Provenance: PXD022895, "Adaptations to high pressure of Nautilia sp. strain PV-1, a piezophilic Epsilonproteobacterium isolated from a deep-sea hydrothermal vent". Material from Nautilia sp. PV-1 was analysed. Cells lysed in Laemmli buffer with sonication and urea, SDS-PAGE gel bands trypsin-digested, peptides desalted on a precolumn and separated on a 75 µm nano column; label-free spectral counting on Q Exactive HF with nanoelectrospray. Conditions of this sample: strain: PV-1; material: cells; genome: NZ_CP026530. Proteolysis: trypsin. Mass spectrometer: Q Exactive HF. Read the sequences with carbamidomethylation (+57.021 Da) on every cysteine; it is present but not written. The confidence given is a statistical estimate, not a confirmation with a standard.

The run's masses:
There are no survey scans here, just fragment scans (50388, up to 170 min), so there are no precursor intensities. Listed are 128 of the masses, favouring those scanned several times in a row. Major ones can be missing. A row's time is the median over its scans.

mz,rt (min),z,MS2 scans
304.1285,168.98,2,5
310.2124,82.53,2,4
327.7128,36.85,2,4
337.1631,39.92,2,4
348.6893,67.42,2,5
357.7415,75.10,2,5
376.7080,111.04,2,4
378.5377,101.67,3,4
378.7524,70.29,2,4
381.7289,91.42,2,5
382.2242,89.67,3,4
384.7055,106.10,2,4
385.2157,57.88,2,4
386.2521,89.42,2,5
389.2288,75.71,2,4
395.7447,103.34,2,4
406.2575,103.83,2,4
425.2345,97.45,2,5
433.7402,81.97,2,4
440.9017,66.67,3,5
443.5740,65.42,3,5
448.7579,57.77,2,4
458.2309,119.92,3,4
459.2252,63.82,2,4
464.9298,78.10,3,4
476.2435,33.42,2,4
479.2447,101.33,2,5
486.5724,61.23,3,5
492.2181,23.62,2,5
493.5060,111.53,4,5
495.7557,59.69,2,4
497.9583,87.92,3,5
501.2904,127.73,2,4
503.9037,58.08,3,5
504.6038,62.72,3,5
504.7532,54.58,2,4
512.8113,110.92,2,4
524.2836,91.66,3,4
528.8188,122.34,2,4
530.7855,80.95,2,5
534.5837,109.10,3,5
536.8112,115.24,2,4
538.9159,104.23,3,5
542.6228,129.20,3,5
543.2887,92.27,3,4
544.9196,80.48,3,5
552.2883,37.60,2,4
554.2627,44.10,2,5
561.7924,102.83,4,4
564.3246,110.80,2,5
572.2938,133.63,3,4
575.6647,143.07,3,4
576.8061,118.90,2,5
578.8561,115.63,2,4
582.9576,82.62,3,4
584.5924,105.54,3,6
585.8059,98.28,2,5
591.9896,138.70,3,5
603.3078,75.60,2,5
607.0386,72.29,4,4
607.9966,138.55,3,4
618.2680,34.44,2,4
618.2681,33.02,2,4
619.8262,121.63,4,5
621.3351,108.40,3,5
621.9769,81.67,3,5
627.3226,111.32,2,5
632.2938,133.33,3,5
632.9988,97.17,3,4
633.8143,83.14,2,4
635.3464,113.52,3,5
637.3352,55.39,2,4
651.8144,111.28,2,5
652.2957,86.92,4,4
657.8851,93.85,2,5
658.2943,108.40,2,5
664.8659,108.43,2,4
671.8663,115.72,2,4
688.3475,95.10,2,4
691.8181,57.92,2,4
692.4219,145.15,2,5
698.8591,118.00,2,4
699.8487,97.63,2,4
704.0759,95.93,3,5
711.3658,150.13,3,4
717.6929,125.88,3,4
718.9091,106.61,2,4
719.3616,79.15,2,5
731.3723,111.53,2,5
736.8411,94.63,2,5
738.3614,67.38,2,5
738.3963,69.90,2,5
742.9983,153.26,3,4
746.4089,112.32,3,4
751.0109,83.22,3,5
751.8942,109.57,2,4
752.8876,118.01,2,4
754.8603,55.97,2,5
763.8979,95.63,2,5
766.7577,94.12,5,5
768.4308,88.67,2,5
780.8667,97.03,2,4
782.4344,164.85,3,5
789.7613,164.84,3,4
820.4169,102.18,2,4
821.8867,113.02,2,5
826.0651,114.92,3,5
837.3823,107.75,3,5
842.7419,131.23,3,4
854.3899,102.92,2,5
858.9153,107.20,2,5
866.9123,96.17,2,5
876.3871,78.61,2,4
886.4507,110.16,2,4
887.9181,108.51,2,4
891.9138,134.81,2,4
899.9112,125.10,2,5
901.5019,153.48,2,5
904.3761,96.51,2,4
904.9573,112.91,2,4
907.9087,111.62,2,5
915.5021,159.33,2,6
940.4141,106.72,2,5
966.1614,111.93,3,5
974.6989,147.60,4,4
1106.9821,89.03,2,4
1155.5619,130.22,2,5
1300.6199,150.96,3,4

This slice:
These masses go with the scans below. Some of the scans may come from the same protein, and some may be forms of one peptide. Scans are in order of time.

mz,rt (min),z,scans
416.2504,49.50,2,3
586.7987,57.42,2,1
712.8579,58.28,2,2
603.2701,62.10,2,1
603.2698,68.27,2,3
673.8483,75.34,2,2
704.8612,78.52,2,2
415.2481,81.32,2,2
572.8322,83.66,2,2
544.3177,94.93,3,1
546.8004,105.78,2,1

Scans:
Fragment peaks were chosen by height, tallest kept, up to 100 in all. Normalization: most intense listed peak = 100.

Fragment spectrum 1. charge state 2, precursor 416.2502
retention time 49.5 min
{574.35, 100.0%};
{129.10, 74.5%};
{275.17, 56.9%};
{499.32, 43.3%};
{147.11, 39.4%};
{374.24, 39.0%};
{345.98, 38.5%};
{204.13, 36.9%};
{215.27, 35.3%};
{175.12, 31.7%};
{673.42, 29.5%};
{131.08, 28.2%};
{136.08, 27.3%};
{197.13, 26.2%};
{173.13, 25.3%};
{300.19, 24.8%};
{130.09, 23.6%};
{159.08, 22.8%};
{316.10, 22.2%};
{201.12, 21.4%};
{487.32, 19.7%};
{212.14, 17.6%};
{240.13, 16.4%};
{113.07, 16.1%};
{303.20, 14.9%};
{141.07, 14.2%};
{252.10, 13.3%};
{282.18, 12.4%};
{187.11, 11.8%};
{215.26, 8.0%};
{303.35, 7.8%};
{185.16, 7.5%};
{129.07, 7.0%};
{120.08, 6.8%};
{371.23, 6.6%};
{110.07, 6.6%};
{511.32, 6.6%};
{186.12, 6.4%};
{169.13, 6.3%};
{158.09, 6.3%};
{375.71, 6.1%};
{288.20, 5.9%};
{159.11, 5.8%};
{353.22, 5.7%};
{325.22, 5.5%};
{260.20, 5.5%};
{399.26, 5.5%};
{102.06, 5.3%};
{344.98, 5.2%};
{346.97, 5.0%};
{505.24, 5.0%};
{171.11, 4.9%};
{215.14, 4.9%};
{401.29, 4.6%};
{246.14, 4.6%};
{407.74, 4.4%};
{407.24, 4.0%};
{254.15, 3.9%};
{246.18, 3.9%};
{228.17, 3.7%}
Ions assigned: internal AG (129.07), y1-H2O (129.10), y1-NH3 (130.09), a2 (131.08), b2-H2O (141.07), y1 (147.11), b2 (159.08), internal VA (171.11), internal TV-CO (173.13), y2-H2O (186.12), y2-NH3 (187.11), internal TV (201.12), y2 (204.13), b3-H2O (240.13), y3 (275.17), internal VSL-H2O (282.18), internal VSL (300.19), internal SLVA (371.23), y4 (374.24), prec-H2O(2+) (407.24), y5 (487.32), y6 (574.35), y7 (673.42)
Interpretation: GTVSLVAGK, 0.99

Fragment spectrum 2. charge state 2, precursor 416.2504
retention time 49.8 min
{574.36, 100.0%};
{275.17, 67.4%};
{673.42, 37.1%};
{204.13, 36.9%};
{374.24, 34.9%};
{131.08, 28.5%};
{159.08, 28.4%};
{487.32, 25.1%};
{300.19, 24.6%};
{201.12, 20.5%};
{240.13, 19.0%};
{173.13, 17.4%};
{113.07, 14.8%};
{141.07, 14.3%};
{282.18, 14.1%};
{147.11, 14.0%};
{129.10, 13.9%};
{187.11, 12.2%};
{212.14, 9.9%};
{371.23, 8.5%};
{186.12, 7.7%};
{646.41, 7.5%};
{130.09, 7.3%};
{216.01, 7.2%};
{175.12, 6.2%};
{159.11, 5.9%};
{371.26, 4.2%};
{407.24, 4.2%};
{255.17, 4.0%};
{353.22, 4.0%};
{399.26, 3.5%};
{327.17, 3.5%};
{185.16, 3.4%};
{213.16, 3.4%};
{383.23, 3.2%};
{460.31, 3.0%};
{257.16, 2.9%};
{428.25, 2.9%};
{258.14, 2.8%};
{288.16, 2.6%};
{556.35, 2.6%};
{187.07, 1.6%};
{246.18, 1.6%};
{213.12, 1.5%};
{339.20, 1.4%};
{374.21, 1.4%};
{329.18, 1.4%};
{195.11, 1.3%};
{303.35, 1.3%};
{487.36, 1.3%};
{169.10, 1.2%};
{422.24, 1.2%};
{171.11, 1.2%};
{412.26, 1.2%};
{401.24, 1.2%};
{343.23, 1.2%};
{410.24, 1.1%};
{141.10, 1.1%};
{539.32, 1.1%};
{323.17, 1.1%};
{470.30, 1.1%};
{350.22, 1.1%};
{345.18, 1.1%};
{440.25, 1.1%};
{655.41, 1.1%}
The same precursor as scan 1 and at about the same time. Shared peaks include that scan's b2, y1, y2, y3, y4, y5, y6 and y7.
Ions assigned: y1-H2O (129.10), y1-NH3 (130.09), a2 (131.08), b2-H2O (141.07), y1 (147.11), b2 (159.08), internal VA (171.11), internal TV-CO (173.13), internal LV-CO (185.16), y2-H2O (186.12), y2-NH3 (187.11), internal TV (201.12), y2 (204.13), internal LV (213.16), b3-H2O (240.13), y3-H2O (257.16), b3 (258.14), y3 (275.17), internal VSL-H2O (282.18), internal TVS (288.16), internal VSL (300.19), b4-H2O (327.17), b4 (345.18), internal SLVA (371.23), y4 (374.24), internal VSLV (399.26), internal TVSL (401.24), prec-H2O(2+) (407.24), b5-H2O (440.25), y5-NH3 (470.30), y5 (487.32), b6-H2O (539.32), y6-H2O (556.35), y6 (574.36), y7-H2O (655.41), y7 (673.42)
Interpretation: GTVSLVAGK, 0.99

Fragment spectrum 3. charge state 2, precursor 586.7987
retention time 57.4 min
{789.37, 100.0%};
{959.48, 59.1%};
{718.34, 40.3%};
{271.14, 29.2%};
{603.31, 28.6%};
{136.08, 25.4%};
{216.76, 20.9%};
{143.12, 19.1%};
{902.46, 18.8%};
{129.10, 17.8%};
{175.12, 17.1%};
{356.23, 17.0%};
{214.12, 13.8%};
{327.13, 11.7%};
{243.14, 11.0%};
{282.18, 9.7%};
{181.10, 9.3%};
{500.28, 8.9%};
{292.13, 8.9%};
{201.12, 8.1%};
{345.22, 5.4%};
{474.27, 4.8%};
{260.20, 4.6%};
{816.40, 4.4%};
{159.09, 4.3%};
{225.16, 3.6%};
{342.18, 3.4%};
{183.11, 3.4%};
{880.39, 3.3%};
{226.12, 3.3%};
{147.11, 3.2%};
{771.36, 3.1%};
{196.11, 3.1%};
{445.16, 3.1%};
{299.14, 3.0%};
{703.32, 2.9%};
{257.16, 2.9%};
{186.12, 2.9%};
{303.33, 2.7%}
Ions assigned: y1 (175.12), a3 (186.12), b3-H2O (196.11), b3 (214.12), a4 (243.14), y2-NH3 (257.16), b4 (271.14), y3 (345.22), internal ADEE (445.16), y4 (474.27), y5 (603.31), y6 (718.34), y7-H2O (771.36), y7 (789.37), y8 (902.46), y9 (959.48)
Interpretation: GGVGIADEEAVR, 0.99

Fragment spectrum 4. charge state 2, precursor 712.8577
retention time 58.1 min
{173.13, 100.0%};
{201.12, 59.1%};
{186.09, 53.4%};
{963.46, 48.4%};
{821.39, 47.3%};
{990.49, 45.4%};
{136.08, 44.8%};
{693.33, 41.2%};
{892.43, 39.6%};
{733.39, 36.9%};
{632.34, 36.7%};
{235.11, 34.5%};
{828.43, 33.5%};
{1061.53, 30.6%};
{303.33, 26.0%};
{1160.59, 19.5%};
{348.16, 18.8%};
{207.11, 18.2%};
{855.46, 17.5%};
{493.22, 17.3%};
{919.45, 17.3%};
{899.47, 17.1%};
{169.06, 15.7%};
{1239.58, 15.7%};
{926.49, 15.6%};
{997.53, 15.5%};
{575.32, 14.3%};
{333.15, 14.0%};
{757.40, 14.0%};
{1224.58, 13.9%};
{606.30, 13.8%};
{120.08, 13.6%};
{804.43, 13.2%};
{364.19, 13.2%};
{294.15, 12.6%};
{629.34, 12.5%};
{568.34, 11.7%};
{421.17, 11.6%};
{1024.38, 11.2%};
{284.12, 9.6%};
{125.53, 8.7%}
Ions assigned: immonium Y (136.08), a2 (173.13), b2 (201.12), internal YA-CO (207.11), internal YA (235.11), y2 (294.15), b3 (364.19), internal YAAD (421.17), y6-CH4SO (568.34), y5 (575.32), y6 (632.34), y7 (733.39), y8 (804.43), y9 (919.45), y10-CH4SO (926.49), y10 (990.49), y11-CH4SO (997.53), y11 (1061.53), y12-CH4SO (1160.59), y12 (1224.58)
Interpretation: TVYAADATGPAIM[+15.9949]K, 0.99
Another precursor seems to contribute: GQFEAAQSLGM[+15.9949]NR (2+, m/z 712.83): b2 (186.09), b3 (333.15), y4 (493.22), y5 (606.30), y6 (693.33), y7 (821.39), y8 (892.43), y9 (963.46), y11 (1239.58)

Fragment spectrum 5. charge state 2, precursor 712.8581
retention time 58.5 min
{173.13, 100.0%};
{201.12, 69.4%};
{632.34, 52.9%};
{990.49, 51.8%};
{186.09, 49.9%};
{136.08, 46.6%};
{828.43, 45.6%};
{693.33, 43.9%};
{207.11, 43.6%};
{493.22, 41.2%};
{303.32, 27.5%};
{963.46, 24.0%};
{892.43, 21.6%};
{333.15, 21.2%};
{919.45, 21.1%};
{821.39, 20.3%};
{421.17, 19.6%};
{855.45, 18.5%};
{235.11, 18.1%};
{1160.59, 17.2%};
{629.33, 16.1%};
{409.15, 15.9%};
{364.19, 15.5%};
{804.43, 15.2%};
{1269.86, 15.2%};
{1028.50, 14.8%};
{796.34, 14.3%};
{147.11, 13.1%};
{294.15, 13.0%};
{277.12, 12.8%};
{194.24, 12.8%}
The same precursor as scan 4 and at about the same time. Recurring here: that scan's b2, b3, y2, y6, y8, y9 and y10.
Ions assigned: immonium Y (136.08), y1 (147.11), a2 (173.13), b2 (201.12), internal YA-CO (207.11), internal YA (235.11), y2-NH3 (277.12), y2 (294.15), b3 (364.19), internal YAAD (421.17), y6 (632.34), y8 (804.43), y9-CH4SO (855.45), y9 (919.45), y10 (990.49), y12-CH4SO (1160.59)
Interpretation: TVYAADATGPAIM[+15.9949]K, 0.99
Another precursor seems to contribute: GQFEAAQSLGM[+15.9949]NR (2+, m/z 712.83): b2 (186.09), b3 (333.15), y4 (493.22), y6 (693.33), y7 (821.39), y8 (892.43), y9 (963.46)

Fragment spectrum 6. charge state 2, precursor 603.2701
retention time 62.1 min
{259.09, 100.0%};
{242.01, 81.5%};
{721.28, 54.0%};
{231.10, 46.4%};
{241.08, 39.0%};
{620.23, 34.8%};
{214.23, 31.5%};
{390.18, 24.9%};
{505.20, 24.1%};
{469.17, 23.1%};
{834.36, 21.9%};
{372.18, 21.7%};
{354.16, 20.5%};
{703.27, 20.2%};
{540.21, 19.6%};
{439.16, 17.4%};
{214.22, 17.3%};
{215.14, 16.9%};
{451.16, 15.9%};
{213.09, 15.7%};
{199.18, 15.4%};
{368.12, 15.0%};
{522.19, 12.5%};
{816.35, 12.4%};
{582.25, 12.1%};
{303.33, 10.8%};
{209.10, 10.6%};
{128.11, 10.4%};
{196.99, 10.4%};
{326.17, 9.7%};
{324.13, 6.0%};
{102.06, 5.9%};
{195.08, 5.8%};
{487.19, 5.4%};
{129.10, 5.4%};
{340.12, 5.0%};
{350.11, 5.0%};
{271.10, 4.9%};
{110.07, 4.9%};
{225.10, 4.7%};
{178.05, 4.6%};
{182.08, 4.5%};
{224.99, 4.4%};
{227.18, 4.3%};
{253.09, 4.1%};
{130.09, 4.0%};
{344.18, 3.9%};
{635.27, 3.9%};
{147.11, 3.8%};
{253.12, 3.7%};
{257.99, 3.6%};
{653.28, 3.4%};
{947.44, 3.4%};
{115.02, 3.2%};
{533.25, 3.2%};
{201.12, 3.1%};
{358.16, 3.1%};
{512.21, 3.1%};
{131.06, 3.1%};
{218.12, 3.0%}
Ions assigned: a1 (102.06), immonium H (110.07), y1 (182.08), internal IL-CO (199.18), internal HA (209.10), internal LT (215.14), internal DH-CO (225.10), internal IL (227.18), a2 (231.10), b2-H2O (241.08), internal DH (253.09), y2 (253.12), b2 (259.09), internal DHA (324.13), a3 (344.18), b3-H2O (354.16), internal DDH (368.12), b3 (372.18), y3 (390.18), internal DDHA (439.16), internal TDDH (469.17), y4-H2O (487.19), y4 (505.20), y5 (620.23), y6-H2O (703.27), y6 (721.28), y7 (834.36), y8 (947.44)
Interpretation: EEILTDDHAY, 0.99

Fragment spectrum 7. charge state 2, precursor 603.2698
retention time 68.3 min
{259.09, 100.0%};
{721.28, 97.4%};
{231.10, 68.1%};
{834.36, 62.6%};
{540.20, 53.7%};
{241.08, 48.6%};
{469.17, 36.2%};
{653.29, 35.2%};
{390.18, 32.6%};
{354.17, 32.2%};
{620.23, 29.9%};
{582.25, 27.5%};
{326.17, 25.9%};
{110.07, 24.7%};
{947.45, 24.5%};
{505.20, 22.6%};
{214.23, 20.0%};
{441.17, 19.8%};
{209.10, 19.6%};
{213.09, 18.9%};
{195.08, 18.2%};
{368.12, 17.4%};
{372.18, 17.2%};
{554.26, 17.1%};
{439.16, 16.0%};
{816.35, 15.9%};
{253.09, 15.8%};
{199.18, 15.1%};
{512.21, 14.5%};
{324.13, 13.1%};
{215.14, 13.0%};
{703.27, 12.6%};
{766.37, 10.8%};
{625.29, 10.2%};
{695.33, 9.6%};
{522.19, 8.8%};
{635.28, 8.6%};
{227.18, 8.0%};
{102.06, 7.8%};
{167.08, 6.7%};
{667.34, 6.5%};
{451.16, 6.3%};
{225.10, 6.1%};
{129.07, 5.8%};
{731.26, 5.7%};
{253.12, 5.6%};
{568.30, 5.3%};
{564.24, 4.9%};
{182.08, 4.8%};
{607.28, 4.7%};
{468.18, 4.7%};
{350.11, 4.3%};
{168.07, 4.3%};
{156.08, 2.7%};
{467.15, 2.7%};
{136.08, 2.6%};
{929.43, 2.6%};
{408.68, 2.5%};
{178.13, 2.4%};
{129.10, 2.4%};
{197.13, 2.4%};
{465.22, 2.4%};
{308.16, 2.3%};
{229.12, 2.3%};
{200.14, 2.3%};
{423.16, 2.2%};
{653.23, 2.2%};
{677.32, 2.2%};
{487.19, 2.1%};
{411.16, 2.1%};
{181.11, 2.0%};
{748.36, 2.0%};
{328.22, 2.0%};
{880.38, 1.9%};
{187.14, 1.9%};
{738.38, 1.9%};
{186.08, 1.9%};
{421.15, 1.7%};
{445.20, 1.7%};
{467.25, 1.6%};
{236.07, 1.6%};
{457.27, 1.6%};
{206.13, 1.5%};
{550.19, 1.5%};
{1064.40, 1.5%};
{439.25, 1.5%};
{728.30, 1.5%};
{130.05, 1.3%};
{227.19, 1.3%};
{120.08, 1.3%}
The same precursor as scan 6, but 6 min later. Shared peaks include that scan's y1, y2, y3, y4, y5, y6, y7 and y8.
Ions assigned: a1 (102.06), immonium H (110.07), immonium Y (136.08), internal HA-CO (181.11), y1 (182.08), internal LT-CO (187.14), internal LT-H2O (197.13), internal IL-CO (199.18), internal HA (209.10), internal LT (215.14), internal DH-CO (225.10), internal IL (227.18), a2 (231.10), b2-H2O (241.08), internal DH (253.09), y2 (253.12), b2 (259.09), internal DHA (324.13), internal ILT (328.22), b3-H2O (354.17), internal DDH (368.12), b3 (372.18), y3 (390.18), y7-H2O(2+) (408.68), internal DDHA (439.16), internal EILT (457.27), y8-H2O(2+) (465.22), b4-H2O (467.25), internal TDDH (469.17), y4-H2O (487.19), y4 (505.20), b5-H2O (568.30), y5 (620.23), y6-H2O (703.27), y6 (721.28), y7 (834.36), y8-H2O (929.43), y8 (947.45)
Interpretation: EEILTDDHAY, 0.99

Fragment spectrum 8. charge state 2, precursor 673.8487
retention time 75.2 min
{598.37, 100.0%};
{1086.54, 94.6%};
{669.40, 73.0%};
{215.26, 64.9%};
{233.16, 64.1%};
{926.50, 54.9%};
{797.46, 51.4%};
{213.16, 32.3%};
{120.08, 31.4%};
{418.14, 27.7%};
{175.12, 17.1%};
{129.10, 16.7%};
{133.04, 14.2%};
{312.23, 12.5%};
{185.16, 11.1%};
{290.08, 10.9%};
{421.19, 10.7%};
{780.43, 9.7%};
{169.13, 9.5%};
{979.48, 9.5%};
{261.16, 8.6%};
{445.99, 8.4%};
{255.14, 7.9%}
Ions assigned: immonium F (120.08), immonium C(cam) (133.04), y1 (175.12), a2 (233.16), b2 (261.16), internal CE (290.08), internal CEQ (418.14), b3 (421.19), y5 (598.37), y6 (669.40), y7-NH3 (780.43), y7 (797.46), y8 (926.50), y9 (1086.54)
Interpretation: IFCEQAPQVVR, 0.99

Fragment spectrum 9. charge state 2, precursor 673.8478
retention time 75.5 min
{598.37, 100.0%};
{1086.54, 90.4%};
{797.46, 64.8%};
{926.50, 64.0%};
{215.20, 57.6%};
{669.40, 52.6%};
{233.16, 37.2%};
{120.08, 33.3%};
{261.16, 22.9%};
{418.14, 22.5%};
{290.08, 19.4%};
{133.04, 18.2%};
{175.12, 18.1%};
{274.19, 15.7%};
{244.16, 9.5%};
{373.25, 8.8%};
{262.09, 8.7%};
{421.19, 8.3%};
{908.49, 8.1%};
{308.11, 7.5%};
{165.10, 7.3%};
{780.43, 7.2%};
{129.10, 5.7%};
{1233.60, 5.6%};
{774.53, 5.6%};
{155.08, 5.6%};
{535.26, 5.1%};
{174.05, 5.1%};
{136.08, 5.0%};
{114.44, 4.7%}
Same precursor as scan 8 and at about the same time. The peaks in common include that scan's b2, b3, y1, y5, y6, y7, y8 and y9.
Ions assigned: immonium F (120.08), immonium C(cam) (133.04), y1 (175.12), a2 (233.16), b2 (261.16), internal CE-CO (262.09), y2 (274.19), internal CE (290.08), internal FC (308.11), y3 (373.25), internal CEQ (418.14), b3 (421.19), y9-NH3(2+) (535.26), y5 (598.37), y6 (669.40), y7-NH3 (780.43), y7 (797.46), y8-H2O (908.49), y8 (926.50), y9 (1086.54), y10 (1233.60)
Interpretation: IFCEQAPQVVR, 0.99

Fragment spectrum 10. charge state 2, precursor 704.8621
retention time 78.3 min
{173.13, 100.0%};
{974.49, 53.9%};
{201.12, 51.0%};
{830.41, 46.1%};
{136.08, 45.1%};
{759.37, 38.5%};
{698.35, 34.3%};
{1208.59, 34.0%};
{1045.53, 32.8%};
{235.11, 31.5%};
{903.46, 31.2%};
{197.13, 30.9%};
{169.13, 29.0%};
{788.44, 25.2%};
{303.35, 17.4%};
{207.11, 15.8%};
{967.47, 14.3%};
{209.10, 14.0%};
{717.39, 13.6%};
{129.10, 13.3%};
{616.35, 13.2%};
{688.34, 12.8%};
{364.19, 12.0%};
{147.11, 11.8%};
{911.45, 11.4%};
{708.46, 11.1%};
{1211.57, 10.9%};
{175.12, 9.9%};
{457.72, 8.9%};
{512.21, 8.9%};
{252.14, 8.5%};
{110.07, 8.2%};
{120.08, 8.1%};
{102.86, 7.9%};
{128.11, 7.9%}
Relative to scan 4, this peptide measures about 15.99 Da lighter. Shared peaks include scan 4's b2 and b3. Shifted by that mass: scan 4's y6 to 616.35, y7 to 717.39, y8 to 788.44, y9 to 903.46, y10 to 974.49.
Ions assigned: y1-H2O (129.10), immonium Y (136.08), y1 (147.11), a2 (173.13), b2 (201.12), internal YA-CO (207.11), internal YA (235.11), b3 (364.19), y6 (616.35), y7 (717.39), y8 (788.44), y9 (903.46), y10 (974.49), y11 (1045.53), y12 (1208.59)
Interpretation: TVYAADATGPAIMK, 0.99

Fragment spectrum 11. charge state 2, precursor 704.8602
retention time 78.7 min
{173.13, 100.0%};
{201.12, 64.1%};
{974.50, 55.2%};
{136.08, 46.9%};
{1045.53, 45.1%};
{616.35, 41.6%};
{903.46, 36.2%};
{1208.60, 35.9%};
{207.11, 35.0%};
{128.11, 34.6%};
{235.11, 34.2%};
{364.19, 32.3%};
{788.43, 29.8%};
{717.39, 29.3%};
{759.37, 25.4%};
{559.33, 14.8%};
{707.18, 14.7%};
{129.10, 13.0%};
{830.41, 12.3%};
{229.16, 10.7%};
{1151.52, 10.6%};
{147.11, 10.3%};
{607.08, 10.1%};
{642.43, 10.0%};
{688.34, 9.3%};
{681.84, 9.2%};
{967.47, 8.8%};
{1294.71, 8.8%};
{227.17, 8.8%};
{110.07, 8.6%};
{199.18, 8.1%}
The same precursor as scan 10 and at about the same time. Recurring here: that scan's y1, y6, y7, y8, y9, y10, y11 and y12.
Ions assigned: y1-H2O (129.10), immonium Y (136.08), y1 (147.11), a2 (173.13), b2 (201.12), internal YA-CO (207.11), internal YA (235.11), b3 (364.19), y5 (559.33), y6 (616.35), y7 (717.39), y8 (788.43), y9 (903.46), y10 (974.50), y11 (1045.53), y12 (1208.60)
Interpretation: TVYAADATGPAIMK, 0.99

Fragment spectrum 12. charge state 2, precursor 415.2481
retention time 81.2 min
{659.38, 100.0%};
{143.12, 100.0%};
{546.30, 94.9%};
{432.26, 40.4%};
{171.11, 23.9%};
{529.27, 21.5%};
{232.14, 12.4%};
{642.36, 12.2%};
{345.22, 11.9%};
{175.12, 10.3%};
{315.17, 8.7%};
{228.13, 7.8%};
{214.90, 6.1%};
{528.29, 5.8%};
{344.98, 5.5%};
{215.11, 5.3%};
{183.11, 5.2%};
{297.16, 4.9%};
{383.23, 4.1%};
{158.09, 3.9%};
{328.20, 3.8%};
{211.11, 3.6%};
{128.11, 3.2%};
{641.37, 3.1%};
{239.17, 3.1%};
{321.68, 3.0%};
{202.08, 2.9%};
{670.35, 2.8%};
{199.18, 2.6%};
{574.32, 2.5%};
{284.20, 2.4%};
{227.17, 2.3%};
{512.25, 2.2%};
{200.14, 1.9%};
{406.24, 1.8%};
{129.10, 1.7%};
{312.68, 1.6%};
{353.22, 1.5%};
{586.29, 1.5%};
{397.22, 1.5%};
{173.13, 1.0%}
Ions assigned: a2 (143.12), y1-NH3 (158.09), b2 (171.11), y1 (175.12), internal IL-CO (199.18), internal LN-CO (200.14), internal NS (202.08), y2-NH3 (215.11), internal IL (227.17), internal LN (228.13), y2 (232.14), b3 (284.20), internal LNS-H2O (297.16), internal LNS (315.17), y6-NH3(2+) (321.68), y3-NH3 (328.20), y3 (345.22), prec-H2O(2+) (406.24), y4 (432.26), y5-H2O (528.29), y5-NH3 (529.27), y5 (546.30), y6-H2O (641.37), y6-NH3 (642.36), y6 (659.38)
Interpretation: GILNSLGR, 0.99

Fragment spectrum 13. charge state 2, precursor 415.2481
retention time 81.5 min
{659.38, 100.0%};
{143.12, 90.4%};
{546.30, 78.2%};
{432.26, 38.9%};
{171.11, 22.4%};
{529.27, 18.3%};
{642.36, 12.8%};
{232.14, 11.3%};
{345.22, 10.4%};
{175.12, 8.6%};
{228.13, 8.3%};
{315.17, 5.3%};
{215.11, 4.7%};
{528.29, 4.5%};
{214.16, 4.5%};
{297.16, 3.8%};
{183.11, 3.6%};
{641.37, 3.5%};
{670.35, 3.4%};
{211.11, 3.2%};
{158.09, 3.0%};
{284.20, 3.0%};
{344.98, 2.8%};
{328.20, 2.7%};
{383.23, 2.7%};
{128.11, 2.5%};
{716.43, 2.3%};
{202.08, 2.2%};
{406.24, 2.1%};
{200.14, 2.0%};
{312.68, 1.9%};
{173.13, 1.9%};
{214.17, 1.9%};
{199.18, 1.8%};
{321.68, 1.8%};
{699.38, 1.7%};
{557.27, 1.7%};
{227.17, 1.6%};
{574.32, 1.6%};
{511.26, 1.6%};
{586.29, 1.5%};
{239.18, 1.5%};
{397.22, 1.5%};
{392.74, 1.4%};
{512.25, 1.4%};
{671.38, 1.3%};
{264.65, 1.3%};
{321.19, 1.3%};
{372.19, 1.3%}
Same precursor as scan 12 and at about the same time. Recurring here: that scan's b2, b3, y1, y2, y3, y4, y5 and y6.
Ions assigned: a2 (143.12), y1-NH3 (158.09), b2 (171.11), y1 (175.12), internal IL-CO (199.18), internal LN-CO (200.14), internal NS (202.08), y2-NH3 (215.11), internal IL (227.17), internal LN (228.13), y2 (232.14), y5-H2O(2+) (264.65), b3 (284.20), internal LNS-H2O (297.16), internal LNS (315.17), y6-H2O(2+) (321.19), y6-NH3(2+) (321.68), y3-NH3 (328.20), y3 (345.22), internal NSLG (372.19), prec-H2O(2+) (406.24), y4 (432.26), y5-H2O (528.29), y5-NH3 (529.27), y5 (546.30), y6-H2O (641.37), y6-NH3 (642.36), y6 (659.38)
Interpretation: GILNSLGR, 0.99

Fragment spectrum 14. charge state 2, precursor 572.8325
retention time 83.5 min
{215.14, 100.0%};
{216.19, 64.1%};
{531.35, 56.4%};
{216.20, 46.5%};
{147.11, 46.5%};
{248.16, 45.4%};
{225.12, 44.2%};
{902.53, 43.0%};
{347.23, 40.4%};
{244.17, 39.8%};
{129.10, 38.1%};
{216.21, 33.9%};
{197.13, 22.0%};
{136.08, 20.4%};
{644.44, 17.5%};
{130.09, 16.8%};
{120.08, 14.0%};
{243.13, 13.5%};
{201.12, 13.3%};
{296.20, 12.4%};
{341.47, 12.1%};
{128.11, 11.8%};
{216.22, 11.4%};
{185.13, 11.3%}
Ions assigned: y1-H2O (129.10), y1-NH3 (130.09), y1 (147.11), internal IA (185.13), internal VT (201.12), a2 (215.14), b2-H2O (225.12), b2 (243.13), y2 (248.16), y3 (347.23), y5 (531.35), y6 (644.44), y9 (902.53)
Interpretation: ELGSNIAIVTK, 0.98

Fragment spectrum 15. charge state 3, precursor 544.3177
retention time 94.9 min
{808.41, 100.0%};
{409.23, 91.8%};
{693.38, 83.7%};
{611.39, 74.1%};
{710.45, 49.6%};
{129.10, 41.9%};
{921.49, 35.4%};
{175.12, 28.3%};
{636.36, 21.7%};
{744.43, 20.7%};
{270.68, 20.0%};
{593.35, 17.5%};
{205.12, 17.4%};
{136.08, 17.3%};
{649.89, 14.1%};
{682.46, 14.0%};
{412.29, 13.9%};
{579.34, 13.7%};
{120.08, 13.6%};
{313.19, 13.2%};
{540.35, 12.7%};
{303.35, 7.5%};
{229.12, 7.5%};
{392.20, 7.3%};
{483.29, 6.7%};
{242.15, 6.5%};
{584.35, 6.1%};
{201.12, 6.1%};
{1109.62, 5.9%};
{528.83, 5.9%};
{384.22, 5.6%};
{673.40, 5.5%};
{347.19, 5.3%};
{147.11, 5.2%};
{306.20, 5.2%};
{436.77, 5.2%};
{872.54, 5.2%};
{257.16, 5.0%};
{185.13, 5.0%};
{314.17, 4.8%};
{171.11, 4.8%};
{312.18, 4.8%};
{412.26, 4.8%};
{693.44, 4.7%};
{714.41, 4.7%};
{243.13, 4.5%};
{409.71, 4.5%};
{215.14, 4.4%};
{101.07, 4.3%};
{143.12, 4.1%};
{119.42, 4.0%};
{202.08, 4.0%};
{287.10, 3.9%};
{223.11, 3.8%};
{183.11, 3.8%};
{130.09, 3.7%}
Ions assigned: none
Interpretation: none found

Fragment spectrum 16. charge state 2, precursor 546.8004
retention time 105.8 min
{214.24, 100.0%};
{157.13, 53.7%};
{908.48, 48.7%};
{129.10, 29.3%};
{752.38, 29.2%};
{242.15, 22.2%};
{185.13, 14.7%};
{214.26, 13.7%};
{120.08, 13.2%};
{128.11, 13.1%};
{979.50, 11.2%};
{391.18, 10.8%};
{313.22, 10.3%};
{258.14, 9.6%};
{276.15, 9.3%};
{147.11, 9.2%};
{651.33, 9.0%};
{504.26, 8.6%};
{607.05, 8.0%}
Ions assigned: immonium F (120.08), y1-H2O (129.10), y1 (147.11), a2 (157.13), b2 (185.13), b3 (242.15), y2-H2O (258.14), y2 (276.15), y3 (391.18), y4 (504.26), y5 (651.33), y6 (752.38), y8 (908.48), y9 (979.50)
Interpretation: IAGVTFLDEK, 0.99

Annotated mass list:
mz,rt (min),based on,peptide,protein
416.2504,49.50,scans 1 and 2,GTVSLVAGK,Cytochrome bd oxidase subunit II (B9L7C1)
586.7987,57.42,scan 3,GGVGIADEEAVR,Succinate dehydrogenase flavoprotein subunit (B9L9B0)
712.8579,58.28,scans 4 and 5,TVYAADATGPAIM[+15.9949]K,Succinate dehydrogenase flavoprotein subunit (B9L9B0)
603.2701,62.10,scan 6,EEILTDDHAY,Cytochrome bd oxidase subunit II (B9L7C1)
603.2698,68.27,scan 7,EEILTDDHAY,Cytochrome bd oxidase subunit II (B9L7C1)
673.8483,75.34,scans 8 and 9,IFCEQAPQVVR,Succinate dehydrogenase flavoprotein subunit (B9L9B0)
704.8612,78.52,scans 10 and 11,TVYAADATGPAIMK,Succinate dehydrogenase flavoprotein subunit (B9L9B0)
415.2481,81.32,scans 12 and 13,GILNSLGR,Cytochrome bd oxidase subunit II (B9L7C1)
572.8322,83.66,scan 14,ELGSNIAIVTK,Succinate dehydrogenase flavoprotein subunit (B9L9B0)
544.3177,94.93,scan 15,not assigned,-
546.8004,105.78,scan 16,IAGVTFLDEK,Succinate dehydrogenase flavoprotein subunit (B9L9B0)

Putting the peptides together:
- Scans 1, 2, 6, 7, 12 and 13: 3 peptides of Cytochrome bd oxidase subunit II (NAMH_0092, B9L7C1, Nautilia profundicola). These scans cover residues 54-61, 261-269 and 389-398 of its 398 residues.
- Scans 3, 4, 5, 8, 9, 10, 11, 14 and 16: 5 peptides of Succinate dehydrogenase flavoprotein subunit (NAMH_0814, B9L9B0, Nautilia profundicola). These scans cover residues 23-33, 71-93, 124-137 and 166-175 of its 516 residues.